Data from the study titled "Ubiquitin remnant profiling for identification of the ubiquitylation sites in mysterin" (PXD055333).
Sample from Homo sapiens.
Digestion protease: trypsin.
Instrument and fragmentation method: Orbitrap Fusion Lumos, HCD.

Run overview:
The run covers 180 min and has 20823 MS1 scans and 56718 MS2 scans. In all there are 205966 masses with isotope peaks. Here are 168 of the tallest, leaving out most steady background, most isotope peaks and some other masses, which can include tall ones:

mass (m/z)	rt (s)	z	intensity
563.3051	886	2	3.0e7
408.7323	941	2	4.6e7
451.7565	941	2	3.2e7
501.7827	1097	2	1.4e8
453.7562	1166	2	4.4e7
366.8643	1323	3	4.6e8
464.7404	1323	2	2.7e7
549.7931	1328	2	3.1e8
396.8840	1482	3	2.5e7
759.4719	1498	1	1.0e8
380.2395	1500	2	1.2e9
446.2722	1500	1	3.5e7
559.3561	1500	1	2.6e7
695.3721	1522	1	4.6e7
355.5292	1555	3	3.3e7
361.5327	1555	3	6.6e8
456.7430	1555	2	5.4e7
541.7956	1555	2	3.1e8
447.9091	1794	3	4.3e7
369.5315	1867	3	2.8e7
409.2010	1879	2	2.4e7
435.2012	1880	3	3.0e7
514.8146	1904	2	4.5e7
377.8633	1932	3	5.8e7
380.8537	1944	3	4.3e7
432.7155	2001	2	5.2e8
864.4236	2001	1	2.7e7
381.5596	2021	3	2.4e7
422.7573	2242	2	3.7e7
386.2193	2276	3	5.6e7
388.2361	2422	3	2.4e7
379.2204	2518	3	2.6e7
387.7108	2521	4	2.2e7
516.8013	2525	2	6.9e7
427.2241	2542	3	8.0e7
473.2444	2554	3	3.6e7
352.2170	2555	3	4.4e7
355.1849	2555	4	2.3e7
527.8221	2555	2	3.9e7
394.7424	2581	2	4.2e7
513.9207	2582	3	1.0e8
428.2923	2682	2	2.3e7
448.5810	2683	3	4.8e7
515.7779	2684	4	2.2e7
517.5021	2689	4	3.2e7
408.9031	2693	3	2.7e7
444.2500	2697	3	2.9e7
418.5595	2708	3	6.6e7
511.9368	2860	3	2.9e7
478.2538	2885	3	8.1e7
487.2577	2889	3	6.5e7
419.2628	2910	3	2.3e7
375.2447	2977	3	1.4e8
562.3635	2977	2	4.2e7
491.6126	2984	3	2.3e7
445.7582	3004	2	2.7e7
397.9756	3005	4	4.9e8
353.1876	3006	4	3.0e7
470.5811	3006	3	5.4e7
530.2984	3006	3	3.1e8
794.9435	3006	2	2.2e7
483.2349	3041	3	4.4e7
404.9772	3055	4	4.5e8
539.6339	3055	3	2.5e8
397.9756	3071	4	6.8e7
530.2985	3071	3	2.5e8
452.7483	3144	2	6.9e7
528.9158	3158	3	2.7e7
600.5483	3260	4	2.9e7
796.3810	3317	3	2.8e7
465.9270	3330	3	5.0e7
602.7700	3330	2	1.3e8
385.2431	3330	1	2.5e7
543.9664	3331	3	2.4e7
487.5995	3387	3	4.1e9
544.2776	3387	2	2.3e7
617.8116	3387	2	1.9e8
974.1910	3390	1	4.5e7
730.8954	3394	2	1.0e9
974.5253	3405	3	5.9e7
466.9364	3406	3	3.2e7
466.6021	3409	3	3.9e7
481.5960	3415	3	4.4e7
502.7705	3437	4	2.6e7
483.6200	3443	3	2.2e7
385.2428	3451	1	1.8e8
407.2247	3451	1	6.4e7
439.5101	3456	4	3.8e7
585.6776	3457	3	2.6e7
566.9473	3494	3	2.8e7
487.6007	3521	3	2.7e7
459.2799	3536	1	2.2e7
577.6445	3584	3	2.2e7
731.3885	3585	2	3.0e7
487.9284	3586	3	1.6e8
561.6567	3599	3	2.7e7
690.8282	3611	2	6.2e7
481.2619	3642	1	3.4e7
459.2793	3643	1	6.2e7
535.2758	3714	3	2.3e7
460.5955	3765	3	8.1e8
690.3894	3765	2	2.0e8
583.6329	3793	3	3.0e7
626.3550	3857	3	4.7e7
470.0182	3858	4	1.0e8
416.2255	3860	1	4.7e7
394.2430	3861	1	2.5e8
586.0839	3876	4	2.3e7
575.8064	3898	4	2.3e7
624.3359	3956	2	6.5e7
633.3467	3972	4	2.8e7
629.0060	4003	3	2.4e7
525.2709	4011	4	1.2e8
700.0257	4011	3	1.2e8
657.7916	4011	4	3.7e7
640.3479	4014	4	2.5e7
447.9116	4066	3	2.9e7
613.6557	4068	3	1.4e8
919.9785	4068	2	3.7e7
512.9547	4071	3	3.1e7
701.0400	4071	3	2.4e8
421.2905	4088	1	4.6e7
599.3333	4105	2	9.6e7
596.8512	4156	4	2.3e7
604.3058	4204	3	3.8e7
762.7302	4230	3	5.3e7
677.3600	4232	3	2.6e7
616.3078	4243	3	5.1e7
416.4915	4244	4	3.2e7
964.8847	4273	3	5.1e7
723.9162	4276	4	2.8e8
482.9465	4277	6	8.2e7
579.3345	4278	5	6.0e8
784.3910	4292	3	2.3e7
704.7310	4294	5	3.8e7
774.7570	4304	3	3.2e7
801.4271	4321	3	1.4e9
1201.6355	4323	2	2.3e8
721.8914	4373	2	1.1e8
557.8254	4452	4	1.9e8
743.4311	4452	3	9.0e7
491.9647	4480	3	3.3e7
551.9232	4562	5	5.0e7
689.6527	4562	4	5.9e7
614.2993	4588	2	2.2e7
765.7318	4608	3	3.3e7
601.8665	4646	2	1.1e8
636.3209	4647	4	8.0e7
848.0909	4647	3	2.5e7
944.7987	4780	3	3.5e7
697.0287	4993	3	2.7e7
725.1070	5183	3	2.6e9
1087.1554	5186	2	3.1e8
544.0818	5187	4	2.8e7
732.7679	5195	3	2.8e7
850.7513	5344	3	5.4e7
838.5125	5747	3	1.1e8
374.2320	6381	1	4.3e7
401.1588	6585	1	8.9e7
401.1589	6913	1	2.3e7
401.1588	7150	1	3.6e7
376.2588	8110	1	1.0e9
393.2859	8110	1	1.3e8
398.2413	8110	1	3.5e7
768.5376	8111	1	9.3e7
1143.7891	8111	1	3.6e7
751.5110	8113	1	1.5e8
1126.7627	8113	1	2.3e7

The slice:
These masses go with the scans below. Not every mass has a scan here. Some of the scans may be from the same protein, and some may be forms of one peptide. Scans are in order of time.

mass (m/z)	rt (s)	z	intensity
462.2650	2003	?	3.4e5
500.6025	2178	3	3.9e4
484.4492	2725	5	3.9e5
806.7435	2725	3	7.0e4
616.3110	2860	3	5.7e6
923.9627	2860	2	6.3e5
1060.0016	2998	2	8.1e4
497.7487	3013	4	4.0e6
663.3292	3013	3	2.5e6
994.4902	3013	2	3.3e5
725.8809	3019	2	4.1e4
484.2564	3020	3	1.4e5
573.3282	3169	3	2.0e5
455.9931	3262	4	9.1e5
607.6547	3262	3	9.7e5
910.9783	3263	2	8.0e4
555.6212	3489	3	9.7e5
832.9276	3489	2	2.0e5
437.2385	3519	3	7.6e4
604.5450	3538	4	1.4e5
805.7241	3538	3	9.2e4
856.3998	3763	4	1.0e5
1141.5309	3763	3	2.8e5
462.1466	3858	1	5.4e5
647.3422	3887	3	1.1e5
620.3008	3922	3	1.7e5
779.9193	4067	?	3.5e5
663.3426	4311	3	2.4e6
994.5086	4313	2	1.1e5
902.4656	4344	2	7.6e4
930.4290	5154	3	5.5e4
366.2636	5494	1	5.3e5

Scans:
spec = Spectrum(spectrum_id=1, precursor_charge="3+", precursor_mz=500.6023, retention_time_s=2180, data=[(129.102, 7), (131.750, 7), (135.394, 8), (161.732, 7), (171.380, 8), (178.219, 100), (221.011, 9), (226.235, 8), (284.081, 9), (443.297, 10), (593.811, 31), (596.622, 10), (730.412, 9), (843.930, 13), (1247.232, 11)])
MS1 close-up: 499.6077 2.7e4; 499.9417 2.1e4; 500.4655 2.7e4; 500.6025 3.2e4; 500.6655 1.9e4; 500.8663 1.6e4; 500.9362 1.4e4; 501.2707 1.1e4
Putative peptide: KQGK[GG]QEAADAALR
Match confidence: 50%
Other contenders: K[GG]QGKQEAADAALR 10%
These differ only in where the modification sits.
Peak labels (top candidate):
593.811,y_10^2+

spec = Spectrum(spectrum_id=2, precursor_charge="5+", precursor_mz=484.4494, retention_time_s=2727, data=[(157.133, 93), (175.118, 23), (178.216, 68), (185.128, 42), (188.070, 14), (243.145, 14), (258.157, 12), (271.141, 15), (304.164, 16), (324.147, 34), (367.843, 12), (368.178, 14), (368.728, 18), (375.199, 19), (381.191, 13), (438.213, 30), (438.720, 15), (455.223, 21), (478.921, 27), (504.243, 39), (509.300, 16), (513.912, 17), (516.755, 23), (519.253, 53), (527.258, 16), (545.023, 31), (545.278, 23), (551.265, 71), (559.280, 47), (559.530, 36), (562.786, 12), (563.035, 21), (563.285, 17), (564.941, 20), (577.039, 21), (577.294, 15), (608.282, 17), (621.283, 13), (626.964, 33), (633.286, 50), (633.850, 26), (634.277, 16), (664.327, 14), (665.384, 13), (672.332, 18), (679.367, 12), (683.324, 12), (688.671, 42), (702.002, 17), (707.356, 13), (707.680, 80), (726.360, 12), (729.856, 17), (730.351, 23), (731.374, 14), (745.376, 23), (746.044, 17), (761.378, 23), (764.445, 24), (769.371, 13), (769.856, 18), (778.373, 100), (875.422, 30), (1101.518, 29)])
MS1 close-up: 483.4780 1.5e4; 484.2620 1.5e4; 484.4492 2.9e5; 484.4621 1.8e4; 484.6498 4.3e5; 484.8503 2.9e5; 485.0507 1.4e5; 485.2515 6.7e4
Putative peptide: LALK[GG]WHPDKNPENKEEAER
Match confidence: 99%
Other contenders: none close
Peak labels:
157.133,a_2
175.118,y_1
185.128,b_2
243.145,internal-KN
304.164,y_2
324.147,internal-WH
367.843,y_9^3+
368.178,y_9^3+ isotope
375.199,y_3
381.191,y_6^2+
438.213,y_7^2+
455.223,internal-PDKN
504.243,y_4
519.253,y_13^3+
551.265,y_9^2+
564.941,y_14^3+
608.282,y_10^2+
626.964,y_15^3+
633.286,y_5
672.332,y_11^2+
679.367,internal-LK[GG]WH
707.680,y_16^3+
729.856,y_12^2+
730.351,y_12^2+ isotope
745.376,y_17^3+
761.378,y_6
769.371,y_13-H2O^2+
769.856,y_13-NH3^2+
778.373,y_13^2+
875.422,y_7
1101.518,y_9

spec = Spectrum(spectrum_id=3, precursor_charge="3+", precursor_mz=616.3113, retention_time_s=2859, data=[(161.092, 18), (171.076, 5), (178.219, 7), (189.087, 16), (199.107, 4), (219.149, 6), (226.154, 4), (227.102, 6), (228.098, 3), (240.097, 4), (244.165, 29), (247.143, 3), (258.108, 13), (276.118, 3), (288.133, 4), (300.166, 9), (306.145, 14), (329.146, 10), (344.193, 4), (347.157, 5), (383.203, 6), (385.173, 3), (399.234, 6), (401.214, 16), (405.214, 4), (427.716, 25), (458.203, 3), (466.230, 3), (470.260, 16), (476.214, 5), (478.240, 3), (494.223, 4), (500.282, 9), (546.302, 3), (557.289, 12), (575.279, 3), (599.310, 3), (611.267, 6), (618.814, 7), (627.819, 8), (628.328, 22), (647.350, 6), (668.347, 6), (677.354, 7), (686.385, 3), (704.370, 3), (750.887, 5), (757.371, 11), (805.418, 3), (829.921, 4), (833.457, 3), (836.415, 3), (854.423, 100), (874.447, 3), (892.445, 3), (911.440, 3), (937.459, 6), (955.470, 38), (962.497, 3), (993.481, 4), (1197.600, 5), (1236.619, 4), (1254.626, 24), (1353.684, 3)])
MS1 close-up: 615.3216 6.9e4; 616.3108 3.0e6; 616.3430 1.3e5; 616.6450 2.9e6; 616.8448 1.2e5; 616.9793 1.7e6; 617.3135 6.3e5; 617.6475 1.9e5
Putative peptide: TSSAFVGK[GG]TPEASPEPK
Match confidence: 99%
Other contenders: none close
Peak labels:
161.092,a_2
171.076,b_2-H2O
189.087,b_2
199.107,internal-TP
219.149,internal-FV-CO
226.154,y_2-H2O
227.102,internal-PE
244.165,y_2
247.143,internal-FV
258.108,b_3-H2O
276.118,b_3
288.133,internal-SAF-H2O
300.166,internal-GK[GG]
306.145,internal-SAF
329.146,b_4-H2O
344.193,internal-K[GG]T
347.157,b_4
383.203,internal-GK[GG]T-H2O
385.173,internal-PEAS
399.234,internal-VGK[GG]
401.214,internal-GK[GG]T
405.214,internal-SAFV
427.716,y_8^2+
466.230,a_5
470.260,y_4
476.214,b_5-H2O
478.240,y_9^2+
494.223,b_5
500.282,internal-VGK[GG]T
546.302,internal-FVGK[GG]
557.289,y_5
575.279,b_6-H2O
599.310,y_10^2+
611.267,internal-PEASPE
618.814,y_11-H2O^2+
627.819,y_11^2+
628.328,y_6
668.347,y_12-H2O^2+
677.354,y_12^2+
750.887,y_13^2+
757.371,y_7
829.921,y_15^2+
836.415,y_8-H2O
854.423,y_8
874.447,b_8-H2O
892.445,b_8
937.459,y_9-H2O
955.470,y_9
1197.600,y_10
1236.619,y_11-H2O
1254.626,y_11

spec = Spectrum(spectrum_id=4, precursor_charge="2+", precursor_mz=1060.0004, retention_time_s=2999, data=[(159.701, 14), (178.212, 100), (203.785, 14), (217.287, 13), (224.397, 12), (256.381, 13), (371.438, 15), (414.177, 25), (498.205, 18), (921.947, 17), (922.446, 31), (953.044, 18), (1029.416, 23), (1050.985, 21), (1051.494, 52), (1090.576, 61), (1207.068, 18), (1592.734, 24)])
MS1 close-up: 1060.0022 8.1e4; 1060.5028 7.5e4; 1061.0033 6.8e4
Putative peptide: EFHLNESGDPSSK[GG]STEIK
Match confidence: 50%
Other contenders: EFHLNESGDPSSKSTEIK[GG] 10%
These differ only in where the modification sits.
Peak labels (top candidate):
414.177,b_3
921.947,y_16^2+
922.446,y_16^2+ isotope
1029.416,b_9
1050.985,prec-H2O^2+
1051.494,prec-NH3^2+
1090.576,y_9
1592.734,y_14

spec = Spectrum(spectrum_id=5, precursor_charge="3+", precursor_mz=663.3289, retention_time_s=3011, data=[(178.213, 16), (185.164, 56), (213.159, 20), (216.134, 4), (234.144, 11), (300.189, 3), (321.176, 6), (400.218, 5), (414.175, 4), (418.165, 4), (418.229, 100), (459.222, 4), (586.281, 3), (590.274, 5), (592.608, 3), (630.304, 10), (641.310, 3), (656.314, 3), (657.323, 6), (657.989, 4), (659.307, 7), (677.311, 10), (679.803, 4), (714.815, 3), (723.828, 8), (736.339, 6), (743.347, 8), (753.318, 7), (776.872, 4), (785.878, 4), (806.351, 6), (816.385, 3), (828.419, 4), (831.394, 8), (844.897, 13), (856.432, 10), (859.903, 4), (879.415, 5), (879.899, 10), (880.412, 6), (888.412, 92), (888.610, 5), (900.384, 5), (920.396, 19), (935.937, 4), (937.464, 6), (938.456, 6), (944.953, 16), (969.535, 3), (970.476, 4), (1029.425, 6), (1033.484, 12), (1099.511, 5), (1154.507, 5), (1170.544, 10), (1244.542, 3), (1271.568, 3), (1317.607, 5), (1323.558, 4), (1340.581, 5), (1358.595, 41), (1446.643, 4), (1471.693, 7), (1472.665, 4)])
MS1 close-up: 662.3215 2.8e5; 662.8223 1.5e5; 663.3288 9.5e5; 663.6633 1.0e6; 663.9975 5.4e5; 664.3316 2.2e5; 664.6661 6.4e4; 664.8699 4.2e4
Putative peptide: VLSK[GG]EFHLNESGDPSSK
Match confidence: 99%
Other contenders: none close
Peak labels:
185.164,a_2
213.159,b_2
216.134,y_2-H2O
234.144,y_2
300.189,b_3
321.176,y_3
400.218,y_4-H2O
414.175,internal-EFH
418.229,y_4
459.222,internal-SK[GG]E
590.274,y_6
592.608,y_15^3+
630.304,y_16^3+
656.314,internal-K[GG]EFH
657.323,prec-H2O^3+
659.307,y_12^2+
677.311,y_7
714.815,y_13-H2O^2+
723.828,y_13^2+
776.872,b_13-H2O^2+
785.878,b_13^2+
806.351,y_8
844.897,y_14^2+
879.415,y_15-H2O^2+
879.899,y_15-NH3^2+
888.412,y_15^2+
920.396,y_9
944.953,y_16^2+
1033.484,y_10
1170.544,y_11
1317.607,y_12
1446.643,y_13

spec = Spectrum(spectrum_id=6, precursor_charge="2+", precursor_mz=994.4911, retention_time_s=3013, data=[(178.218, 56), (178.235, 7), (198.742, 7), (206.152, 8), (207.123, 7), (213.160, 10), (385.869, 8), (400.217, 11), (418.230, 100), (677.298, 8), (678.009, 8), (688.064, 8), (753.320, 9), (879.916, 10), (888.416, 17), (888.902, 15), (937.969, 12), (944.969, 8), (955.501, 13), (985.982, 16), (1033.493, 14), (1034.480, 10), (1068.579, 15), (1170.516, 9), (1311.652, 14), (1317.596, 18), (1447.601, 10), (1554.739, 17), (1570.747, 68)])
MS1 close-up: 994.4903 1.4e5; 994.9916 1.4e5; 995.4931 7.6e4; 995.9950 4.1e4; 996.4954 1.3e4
The same neutral mass as scan 5, at another charge and at about the same time. The peaks in common include scan 5's b_2, y_4, y_7, y_10, y_12, y_15^2+ and y_16^2+.
Putative peptide: VLSK[GG]EFHLNESGDPSSK
Match confidence: 99%
Other contenders: none close
Peak labels:
213.160,b_2
400.217,y_4-H2O
418.230,y_4
677.298,y_7
879.916,y_15-NH3^2+
888.416,y_15^2+
944.969,y_16^2+
955.501,b_7
985.982,prec-NH3^2+
1033.493,y_10
1068.579,b_8
1170.516,y_11
1311.652,b_10
1317.596,y_12
1570.747,b_13

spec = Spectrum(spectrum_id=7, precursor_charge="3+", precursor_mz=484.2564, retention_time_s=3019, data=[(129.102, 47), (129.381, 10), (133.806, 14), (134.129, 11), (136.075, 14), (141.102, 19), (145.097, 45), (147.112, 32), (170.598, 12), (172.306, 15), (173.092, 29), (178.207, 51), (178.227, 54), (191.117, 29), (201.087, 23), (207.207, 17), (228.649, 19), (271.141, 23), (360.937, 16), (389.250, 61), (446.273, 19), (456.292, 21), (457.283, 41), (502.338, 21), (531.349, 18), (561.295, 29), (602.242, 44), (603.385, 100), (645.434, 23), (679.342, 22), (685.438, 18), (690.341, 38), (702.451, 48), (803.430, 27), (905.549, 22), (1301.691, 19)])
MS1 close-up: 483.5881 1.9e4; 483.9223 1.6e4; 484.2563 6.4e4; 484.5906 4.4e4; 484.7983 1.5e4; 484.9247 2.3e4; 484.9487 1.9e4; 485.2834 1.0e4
Putative peptide: TAAENDFVTLK[GG]K
Match confidence: 99%
Other contenders: none close
Peak labels:
129.102,y_1-H2O
145.097,a_2
147.112,y_1
173.092,b_2
389.250,y_2
502.338,y_3
602.242,b_6
603.385,y_4
702.451,y_5

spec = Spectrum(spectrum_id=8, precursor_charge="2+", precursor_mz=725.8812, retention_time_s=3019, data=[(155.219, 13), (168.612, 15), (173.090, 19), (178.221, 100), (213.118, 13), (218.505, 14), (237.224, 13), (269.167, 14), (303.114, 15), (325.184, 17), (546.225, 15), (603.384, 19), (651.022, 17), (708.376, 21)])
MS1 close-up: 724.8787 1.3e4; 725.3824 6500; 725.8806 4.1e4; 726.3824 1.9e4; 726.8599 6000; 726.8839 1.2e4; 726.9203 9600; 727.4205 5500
Putative peptide: TAAENDFVTLK[GG]K
Match confidence: 55%
Other contenders: TAAENDFVTLKK[GG] 5%
These differ only in where the modification sits.
Peak labels (top candidate):
173.090,b_2
603.384,y_4

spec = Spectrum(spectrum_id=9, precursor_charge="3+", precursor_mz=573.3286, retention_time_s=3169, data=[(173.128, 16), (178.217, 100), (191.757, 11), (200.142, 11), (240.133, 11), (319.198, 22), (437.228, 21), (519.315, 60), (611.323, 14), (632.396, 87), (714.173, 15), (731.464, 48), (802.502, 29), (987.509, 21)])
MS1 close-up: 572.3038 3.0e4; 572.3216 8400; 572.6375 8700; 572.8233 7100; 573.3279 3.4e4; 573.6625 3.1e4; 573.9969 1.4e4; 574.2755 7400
Putative peptide: EKEK[GG]VSTAVLSITAK
Match confidence: 75%
Other contenders: EK[GG]EKVSTAVLSITAK 15%
These differ only in where the modification sits.
Peak labels (top candidate):
240.133,b_2-H2O
319.198,y_3
519.315,y_5
632.396,y_6
731.464,y_7
802.502,y_8
987.509,b_8

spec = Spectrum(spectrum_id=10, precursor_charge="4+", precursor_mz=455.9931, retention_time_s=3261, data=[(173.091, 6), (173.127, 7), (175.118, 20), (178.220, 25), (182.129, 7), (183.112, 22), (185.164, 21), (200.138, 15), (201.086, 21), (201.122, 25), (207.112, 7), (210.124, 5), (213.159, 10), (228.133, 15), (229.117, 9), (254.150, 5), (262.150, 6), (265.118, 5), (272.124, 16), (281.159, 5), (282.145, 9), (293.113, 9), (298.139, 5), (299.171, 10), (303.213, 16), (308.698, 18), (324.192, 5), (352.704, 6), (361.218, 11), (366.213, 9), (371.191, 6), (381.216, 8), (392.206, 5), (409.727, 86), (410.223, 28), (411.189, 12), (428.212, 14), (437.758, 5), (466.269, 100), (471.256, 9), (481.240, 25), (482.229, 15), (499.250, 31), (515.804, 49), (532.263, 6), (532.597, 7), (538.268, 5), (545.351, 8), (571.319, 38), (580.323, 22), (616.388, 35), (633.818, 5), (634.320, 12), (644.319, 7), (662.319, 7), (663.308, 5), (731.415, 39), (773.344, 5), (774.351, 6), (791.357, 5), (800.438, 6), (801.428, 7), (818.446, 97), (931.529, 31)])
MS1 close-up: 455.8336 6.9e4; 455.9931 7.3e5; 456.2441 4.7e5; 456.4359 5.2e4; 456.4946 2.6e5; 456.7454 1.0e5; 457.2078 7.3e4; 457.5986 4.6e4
Putative peptide: QVAEAYEVLSDAK[GG]KR
Match confidence: 98%
Other contenders: none close
Peak labels:
173.091,internal-AE-CO
173.127,internal-LS-CO
175.118,y_1
183.112,internal-LS-H2O
185.164,internal-VL-CO
200.138,a_2
201.086,internal-AE
201.122,internal-LS
210.124,b_2-H2O
213.159,internal-VL
228.133,b_2
229.117,internal-EV
265.118,internal-YE-CO
272.124,internal-AEA
281.159,b_3-H2O
282.145,b_3-NH3
293.113,internal-YE
299.171,b_3
303.213,y_2
308.698,y_4^2+
366.213,y_5^2+
371.191,internal-VAEA
409.727,y_6^2+
411.189,b_4-NH3
428.212,b_4
466.269,y_7^2+
471.256,a_5
481.240,b_5-H2O
482.229,b_5-NH3
499.250,b_5
515.804,y_8^2+
545.351,y_3
571.319,y_9-H2O^2+
580.323,y_9^2+
616.388,y_4
634.320,a_6
662.319,b_6
731.415,y_5
773.344,b_7-H2O
791.357,b_7
800.438,y_6-H2O
818.446,y_6
931.529,y_7

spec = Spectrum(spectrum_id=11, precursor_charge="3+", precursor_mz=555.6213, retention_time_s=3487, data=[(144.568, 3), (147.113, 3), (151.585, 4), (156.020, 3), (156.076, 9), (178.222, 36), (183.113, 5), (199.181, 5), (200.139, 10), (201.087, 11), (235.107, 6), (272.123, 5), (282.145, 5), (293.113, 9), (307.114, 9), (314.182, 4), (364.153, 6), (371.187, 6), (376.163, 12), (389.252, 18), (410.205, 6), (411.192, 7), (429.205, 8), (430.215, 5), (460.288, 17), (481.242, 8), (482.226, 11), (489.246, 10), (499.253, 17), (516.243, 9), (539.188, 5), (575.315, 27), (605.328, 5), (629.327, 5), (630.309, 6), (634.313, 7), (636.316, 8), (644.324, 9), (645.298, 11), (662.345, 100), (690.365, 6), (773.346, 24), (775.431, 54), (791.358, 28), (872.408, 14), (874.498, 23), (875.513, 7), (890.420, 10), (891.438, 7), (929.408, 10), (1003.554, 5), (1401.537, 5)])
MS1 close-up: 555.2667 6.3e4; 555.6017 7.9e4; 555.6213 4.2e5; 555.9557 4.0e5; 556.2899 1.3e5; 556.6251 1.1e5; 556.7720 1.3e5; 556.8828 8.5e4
Relative to scan 10, this peptide measures about 156.10 Da lighter. Recurring here: scan 10's b_5 and b_7. Shifted by that mass: scan 10's y_2 to 147.113 (y_1 here), y_3 to 389.252 (y_2 here), y_4 to 460.288 (y_3 here), y_5 to 575.315 (y_4 here), y_6 to 662.345 (y_5 here).
Putative peptide: QVAEAYEVLSDAK[GG]K
Match confidence: 85%
Other contenders: QVAEAYEVLSDAKK[GG] 15%
These differ only in where the modification sits.
Peak labels (top candidate):
147.113,y_1
200.139,a_2
201.087,internal-AE
235.107,internal-AY
272.123,internal-AEA
282.145,b_3-NH3
293.113,internal-YE
314.182,internal-AK[GG]
364.153,internal-EAY
389.252,y_2
410.205,b_4-H2O
411.192,b_4-NH3
460.288,y_3
481.242,b_5-H2O
482.226,b_5-NH3
499.253,b_5
516.243,internal-SDAK[GG]
575.315,y_4
662.345,y_5
773.346,b_7-H2O
775.431,y_6
791.358,b_7
872.408,b_8-H2O
874.498,y_7
890.420,b_8
1003.554,y_8

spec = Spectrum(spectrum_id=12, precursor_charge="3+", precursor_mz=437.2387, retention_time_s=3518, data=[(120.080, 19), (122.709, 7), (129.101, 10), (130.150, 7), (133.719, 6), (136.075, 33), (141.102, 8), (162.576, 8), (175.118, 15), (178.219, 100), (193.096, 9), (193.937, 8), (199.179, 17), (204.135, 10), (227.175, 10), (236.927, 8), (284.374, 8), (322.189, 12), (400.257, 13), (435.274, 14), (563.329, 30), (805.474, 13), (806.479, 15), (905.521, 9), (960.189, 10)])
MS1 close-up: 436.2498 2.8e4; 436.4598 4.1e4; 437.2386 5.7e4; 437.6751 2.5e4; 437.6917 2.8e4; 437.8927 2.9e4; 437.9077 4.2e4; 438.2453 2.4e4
Putative peptide: AGYNVK[GG]QLFR
Match confidence: 99%
Other contenders: none close
Peak labels:
120.080,immonium F
136.075,immonium Y
175.118,y_1
322.189,y_2
435.274,y_3
563.329,y_4
805.474,y_5

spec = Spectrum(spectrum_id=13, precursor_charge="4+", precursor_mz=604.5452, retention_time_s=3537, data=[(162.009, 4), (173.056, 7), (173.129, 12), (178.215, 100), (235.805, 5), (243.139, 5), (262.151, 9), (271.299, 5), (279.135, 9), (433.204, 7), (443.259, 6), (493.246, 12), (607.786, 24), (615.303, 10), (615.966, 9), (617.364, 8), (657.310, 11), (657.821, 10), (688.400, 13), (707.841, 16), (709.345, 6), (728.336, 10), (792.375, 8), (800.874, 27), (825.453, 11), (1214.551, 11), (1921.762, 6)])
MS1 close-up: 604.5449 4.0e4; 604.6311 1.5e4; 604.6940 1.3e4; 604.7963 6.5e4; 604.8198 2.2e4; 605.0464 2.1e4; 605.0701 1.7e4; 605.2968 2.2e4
Putative peptide: GDSLSLK[GG]GETVNDC[Carbamidomethyl]HAEIISR
Match confidence: 99%
Other contenders: none close
Peak labels:
173.056,b_2
262.151,y_2
443.259,internal-SLK[GG]
493.246,y_8^2+
607.786,y_10^2+
617.364,y_5
657.310,y_11^2+
688.400,y_6
707.841,y_12^2+
792.375,y_14-NH3^2+
800.874,y_14^2+
825.453,y_7
1214.551,y_10

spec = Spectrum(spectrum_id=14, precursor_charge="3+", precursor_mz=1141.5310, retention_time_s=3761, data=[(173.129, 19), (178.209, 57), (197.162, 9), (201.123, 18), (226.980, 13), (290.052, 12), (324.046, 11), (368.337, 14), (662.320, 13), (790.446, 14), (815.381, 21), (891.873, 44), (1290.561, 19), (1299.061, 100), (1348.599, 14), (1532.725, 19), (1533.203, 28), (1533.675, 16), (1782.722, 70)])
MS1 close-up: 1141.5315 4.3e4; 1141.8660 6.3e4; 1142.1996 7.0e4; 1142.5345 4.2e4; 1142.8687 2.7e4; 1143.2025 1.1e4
Putative peptide: TVGTPIASVPGSTNTGTVPGSEKDSDSMETEEK[GG]
Match confidence: 40%
Other contenders: TVGTPIASVPGSTNTGTVPGSEK[GG]DSDSMETEEK 20%
These differ only in where the modification sits.
Peak labels (top candidate):
173.129,a_2
201.123,b_2
891.873,y_15^2+
1290.561,y_24-NH3^2+
1299.061,y_24^2+
1348.599,y_25^2+
1532.725,y_29^2+
1782.722,y_15

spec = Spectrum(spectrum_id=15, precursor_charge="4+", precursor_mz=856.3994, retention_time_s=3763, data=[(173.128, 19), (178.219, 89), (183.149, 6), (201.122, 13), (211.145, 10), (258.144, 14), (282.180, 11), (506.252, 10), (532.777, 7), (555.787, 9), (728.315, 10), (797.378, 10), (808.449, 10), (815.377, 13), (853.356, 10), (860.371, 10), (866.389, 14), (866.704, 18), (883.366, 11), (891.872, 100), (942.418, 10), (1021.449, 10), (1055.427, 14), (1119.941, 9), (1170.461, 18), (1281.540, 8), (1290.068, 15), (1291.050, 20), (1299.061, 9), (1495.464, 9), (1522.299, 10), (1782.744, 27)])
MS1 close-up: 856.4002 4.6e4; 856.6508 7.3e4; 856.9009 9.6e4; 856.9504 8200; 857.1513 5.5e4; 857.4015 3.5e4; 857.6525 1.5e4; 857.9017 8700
Putative peptide: TVGTPIASVPGSTNTGTVPGSEK[GG]DSDSMETEEK
Match confidence: 90%
Other contenders: none close
Peak labels:
173.128,a_2
183.149,internal-PI-CO
201.122,b_2
211.145,internal-PI
258.144,b_3
282.180,internal-PIA
506.252,y_4
808.449,b_9-H2O
853.356,y_7
866.389,y_24^3+
883.366,y_15-NH3^2+
891.872,y_15^2+
1055.427,y_9
1170.461,y_10
1290.068,y_24-H2O^2+
1299.061,y_24^2+
1782.744,y_15

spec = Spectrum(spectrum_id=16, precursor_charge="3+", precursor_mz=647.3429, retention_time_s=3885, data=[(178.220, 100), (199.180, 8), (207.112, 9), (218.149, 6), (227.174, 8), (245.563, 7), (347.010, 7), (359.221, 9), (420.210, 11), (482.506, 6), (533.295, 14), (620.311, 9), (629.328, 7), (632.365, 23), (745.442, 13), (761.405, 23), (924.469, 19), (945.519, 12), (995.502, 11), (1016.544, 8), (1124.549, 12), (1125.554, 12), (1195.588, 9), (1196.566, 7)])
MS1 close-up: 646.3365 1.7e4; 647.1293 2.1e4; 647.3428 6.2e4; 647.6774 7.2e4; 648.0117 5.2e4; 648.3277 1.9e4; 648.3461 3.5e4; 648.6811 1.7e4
Putative peptide: KFK[GG]QVAEAYEVLSDAK
Match confidence: 70%
Other contenders: K[GG]FKQVAEAYEVLSDAK 30%
These differ only in where the modification sits.
Peak labels (top candidate):
218.149,y_2
420.210,y_4
533.295,y_5
632.365,y_6
745.442,b_5
761.405,y_7
924.469,y_8
945.519,b_7
995.502,y_9
1016.544,b_8
1124.549,y_10
1125.554,y_10 isotope
1195.588,y_11

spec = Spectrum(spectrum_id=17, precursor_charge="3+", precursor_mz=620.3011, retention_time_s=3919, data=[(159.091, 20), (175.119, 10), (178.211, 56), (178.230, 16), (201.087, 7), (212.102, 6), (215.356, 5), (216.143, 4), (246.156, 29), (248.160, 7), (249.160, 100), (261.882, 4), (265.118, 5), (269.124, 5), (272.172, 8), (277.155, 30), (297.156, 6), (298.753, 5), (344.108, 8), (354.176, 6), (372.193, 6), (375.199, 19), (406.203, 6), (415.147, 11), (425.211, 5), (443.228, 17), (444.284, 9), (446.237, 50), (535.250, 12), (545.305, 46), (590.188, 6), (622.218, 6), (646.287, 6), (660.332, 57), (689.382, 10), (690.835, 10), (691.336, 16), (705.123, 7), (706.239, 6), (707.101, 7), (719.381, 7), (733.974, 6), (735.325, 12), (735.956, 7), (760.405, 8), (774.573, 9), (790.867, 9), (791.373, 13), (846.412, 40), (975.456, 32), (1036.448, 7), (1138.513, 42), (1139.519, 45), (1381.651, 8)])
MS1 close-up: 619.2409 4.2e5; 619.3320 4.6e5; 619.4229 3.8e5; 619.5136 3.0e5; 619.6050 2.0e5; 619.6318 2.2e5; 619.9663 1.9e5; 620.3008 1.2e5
Putative peptide: no reliable match

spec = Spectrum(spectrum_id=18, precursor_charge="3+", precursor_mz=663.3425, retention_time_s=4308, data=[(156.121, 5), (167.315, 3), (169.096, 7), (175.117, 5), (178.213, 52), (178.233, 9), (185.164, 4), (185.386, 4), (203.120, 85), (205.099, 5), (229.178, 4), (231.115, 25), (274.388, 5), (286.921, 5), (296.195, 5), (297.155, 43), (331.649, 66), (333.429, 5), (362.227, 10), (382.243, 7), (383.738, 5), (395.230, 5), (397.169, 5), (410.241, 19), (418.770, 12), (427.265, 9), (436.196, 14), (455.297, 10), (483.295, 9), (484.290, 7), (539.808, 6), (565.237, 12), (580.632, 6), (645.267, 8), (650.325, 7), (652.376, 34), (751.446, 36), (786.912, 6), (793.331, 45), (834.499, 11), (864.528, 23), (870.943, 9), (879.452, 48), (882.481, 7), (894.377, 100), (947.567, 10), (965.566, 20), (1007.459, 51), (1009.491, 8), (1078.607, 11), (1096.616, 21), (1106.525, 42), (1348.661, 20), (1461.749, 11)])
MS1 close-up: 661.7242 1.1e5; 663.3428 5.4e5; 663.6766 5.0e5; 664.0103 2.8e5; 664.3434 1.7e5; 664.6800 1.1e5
Putative peptide: VMPAQLK[GG]VLTMPETC[Carbamidomethyl]R
Match confidence: 99%
Other contenders: none close
Peak labels:
169.096,internal-PA
175.117,y_1
203.120,a_2
231.115,b_2
297.155,internal-PAQ
331.649,y_5^2+
397.169,y_6^2+
410.241,internal-PAQL
436.196,y_3
455.297,internal-LK[GG]V
565.237,y_4
645.267,y_5-NH3
652.376,internal-PAQLK[GG]
751.446,internal-PAQLK[GG]V
793.331,y_6
870.943,y_14-NH3^2+
879.452,y_14^2+
882.481,b_7
894.377,y_7
1007.459,y_8
1106.525,y_9
1348.661,y_10
1461.749,y_11

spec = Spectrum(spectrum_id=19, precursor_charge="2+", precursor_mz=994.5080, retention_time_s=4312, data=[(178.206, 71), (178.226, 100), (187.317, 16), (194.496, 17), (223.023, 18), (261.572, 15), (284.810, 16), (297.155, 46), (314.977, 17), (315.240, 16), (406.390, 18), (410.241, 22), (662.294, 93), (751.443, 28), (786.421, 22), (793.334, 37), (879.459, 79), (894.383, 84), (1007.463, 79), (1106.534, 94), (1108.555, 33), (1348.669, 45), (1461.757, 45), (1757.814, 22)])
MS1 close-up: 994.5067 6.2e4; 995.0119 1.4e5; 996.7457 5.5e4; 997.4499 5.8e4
The same neutral mass as scan 18, in a different charge state and at about the same time. The peaks in common include scan 18's y_6, y_7, y_8, y_9, y_10, y_11 and y_14^2+.
Putative peptide: VMPAQLK[GG]VLTMPETC[Carbamidomethyl]R
Match confidence: 99%
Other contenders: none close
Peak labels:
297.155,internal-PAQ
410.241,internal-PAQL
662.294,y_5
751.443,internal-PAQLK[GG]V
793.334,y_6
879.459,y_14^2+
894.383,y_7
1007.463,y_8
1106.534,y_9
1348.669,y_10
1461.757,y_11

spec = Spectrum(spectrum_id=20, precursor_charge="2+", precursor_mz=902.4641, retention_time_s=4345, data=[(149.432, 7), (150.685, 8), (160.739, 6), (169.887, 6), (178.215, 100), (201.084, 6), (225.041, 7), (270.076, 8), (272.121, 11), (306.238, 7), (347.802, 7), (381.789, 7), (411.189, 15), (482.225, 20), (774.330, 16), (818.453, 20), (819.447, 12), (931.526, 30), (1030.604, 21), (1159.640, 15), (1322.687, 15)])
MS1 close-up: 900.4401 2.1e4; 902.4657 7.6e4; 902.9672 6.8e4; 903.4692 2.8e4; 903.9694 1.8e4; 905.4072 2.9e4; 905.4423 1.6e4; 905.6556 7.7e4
Against scan 10, the neutral mass is about 17.03 Da lighter. Shared peaks include that scan's y_6 and y_7. Moved by the same mass: scan 10's b_4 to 411.189, b_5 to 482.225, b_7 to 774.330.
Putative peptide: [Gln->pyro-Glu]-QVAEAYEVLSDAKK[GG]R
Match confidence: 50%
Other contenders: [Gln->pyro-Glu]-QVAEAYEVLSDAK[GG]KR 40%
These differ only in where the modification sits.
Peak labels (top candidate):
411.189,b_4
482.225,b_5
774.330,b_7
818.453,y_6
931.526,y_7
1030.604,y_8
1159.640,y_9
1322.687,y_10

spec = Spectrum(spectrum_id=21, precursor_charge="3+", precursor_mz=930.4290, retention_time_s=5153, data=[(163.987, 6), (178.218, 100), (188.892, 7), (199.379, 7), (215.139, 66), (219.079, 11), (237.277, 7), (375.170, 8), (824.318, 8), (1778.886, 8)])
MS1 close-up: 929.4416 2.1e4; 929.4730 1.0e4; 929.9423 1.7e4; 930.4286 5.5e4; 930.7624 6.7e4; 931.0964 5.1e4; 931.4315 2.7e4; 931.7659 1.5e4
Putative peptide: DMGYGNWISKPQEEK[GG]NFYLC[Carbamidomethyl]PV
Match confidence: 35%
Other contenders: DMGYGNWISK[GG]PQEEKNFYLC[Carbamidomethyl]PV 25%
These differ only in where the modification sits.
Peak labels (top candidate):
215.139,y_2
219.079,a_2
375.170,y_3
824.318,b_7

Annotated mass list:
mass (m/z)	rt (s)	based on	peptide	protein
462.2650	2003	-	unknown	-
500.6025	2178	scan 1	KQGK[GG]QEAADAALR (only a guess)	ADAR, if the peptide is right
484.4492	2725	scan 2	LALK[GG]WHPDKNPENKEEAER	DNAJB6 (or a close relative)
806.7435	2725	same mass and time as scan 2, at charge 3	LALK[GG]WHPDKNPENKEEAER	DNAJB6 (or a close relative)
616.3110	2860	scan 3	TSSAFVGK[GG]TPEASPEPK	PSMD1
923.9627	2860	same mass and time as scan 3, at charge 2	TSSAFVGK[GG]TPEASPEPK	PSMD1
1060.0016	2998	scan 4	EFHLNESGDPSSK[GG]STEIK (only a guess)	SET, if the peptide is right
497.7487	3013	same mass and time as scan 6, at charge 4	VLSK[GG]EFHLNESGDPSSK	SET
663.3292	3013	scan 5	VLSK[GG]EFHLNESGDPSSK	SET
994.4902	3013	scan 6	VLSK[GG]EFHLNESGDPSSK	SET
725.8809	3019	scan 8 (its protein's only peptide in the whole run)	TAAENDFVTLK[GG]K (uncertain)	KRT2 (or a close relative), a contaminant, if the peptide is right (rests on one peptide)
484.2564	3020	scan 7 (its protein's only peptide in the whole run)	TAAENDFVTLK[GG]K	KRT2 (or a close relative), a contaminant (rests on one peptide)
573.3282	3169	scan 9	EKEK[GG]VSTAVLSITAK (site uncertain)	PSMD1
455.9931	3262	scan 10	QVAEAYEVLSDAK[GG]KR	DNAJB6 (or a close relative)
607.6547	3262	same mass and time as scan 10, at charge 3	QVAEAYEVLSDAK[GG]KR	DNAJB6 (or a close relative)
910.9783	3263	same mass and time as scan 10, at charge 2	QVAEAYEVLSDAK[GG]KR	DNAJB6 (or a close relative)
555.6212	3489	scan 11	QVAEAYEVLSDAK[GG]K (site uncertain)	DNAJB6 (or a close relative)
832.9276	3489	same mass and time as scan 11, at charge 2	QVAEAYEVLSDAK[GG]K (site uncertain)	DNAJB6 (or a close relative)
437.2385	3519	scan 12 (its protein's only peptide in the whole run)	AGYNVK[GG]QLFR	RAB6A (or a close relative) (rests on one peptide)
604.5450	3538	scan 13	GDSLSLK[GG]GETVNDC[Carbamidomethyl]HAEIISR	ADAR
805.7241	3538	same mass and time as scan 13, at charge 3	GDSLSLK[GG]GETVNDC[Carbamidomethyl]HAEIISR	ADAR
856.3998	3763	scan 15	TVGTPIASVPGSTNTGTVPGSEK[GG]DSDSMETEEK	PSMD1
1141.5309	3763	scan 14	TVGTPIASVPGSTNTGTVPGSEKDSDSMETEEK[GG] (only a guess)	PSMD1, if the peptide is right
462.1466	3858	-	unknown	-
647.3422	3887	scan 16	KFK[GG]QVAEAYEVLSDAK (site uncertain)	DNAJB6
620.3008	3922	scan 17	unknown	-
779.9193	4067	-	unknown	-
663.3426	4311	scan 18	VMPAQLK[GG]VLTMPETC[Carbamidomethyl]R	PSMD1
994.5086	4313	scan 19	VMPAQLK[GG]VLTMPETC[Carbamidomethyl]R	PSMD1
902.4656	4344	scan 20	[Gln->pyro-Glu]-QVAEAYEVLSDAKK[GG]R (site uncertain)	DNAJB6 (or a close relative)
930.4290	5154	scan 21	DMGYGNWISKPQEEK[GG]NFYLC[Carbamidomethyl]PV (only a guess)	ADAR, if the peptide is right
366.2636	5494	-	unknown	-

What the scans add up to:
- Scans 2, 10, 11, 16 and 20: 4 peptides of DnaJ homolog subfamily B member 6 (DNAJB6, O75190). These scans cover residues 26-62 of its 326 residues. 3 of the peptides could also come from a close relative.
- Scans 3, 9, 15, 18 and 19: 4 peptides of 26S proteasome non-ATPase regulatory subunit 1 (PSMD1, Q99460). These scans cover residues 270-319, 824-838 and 884-899 of its 953 residues. Scan 14 may belong here too.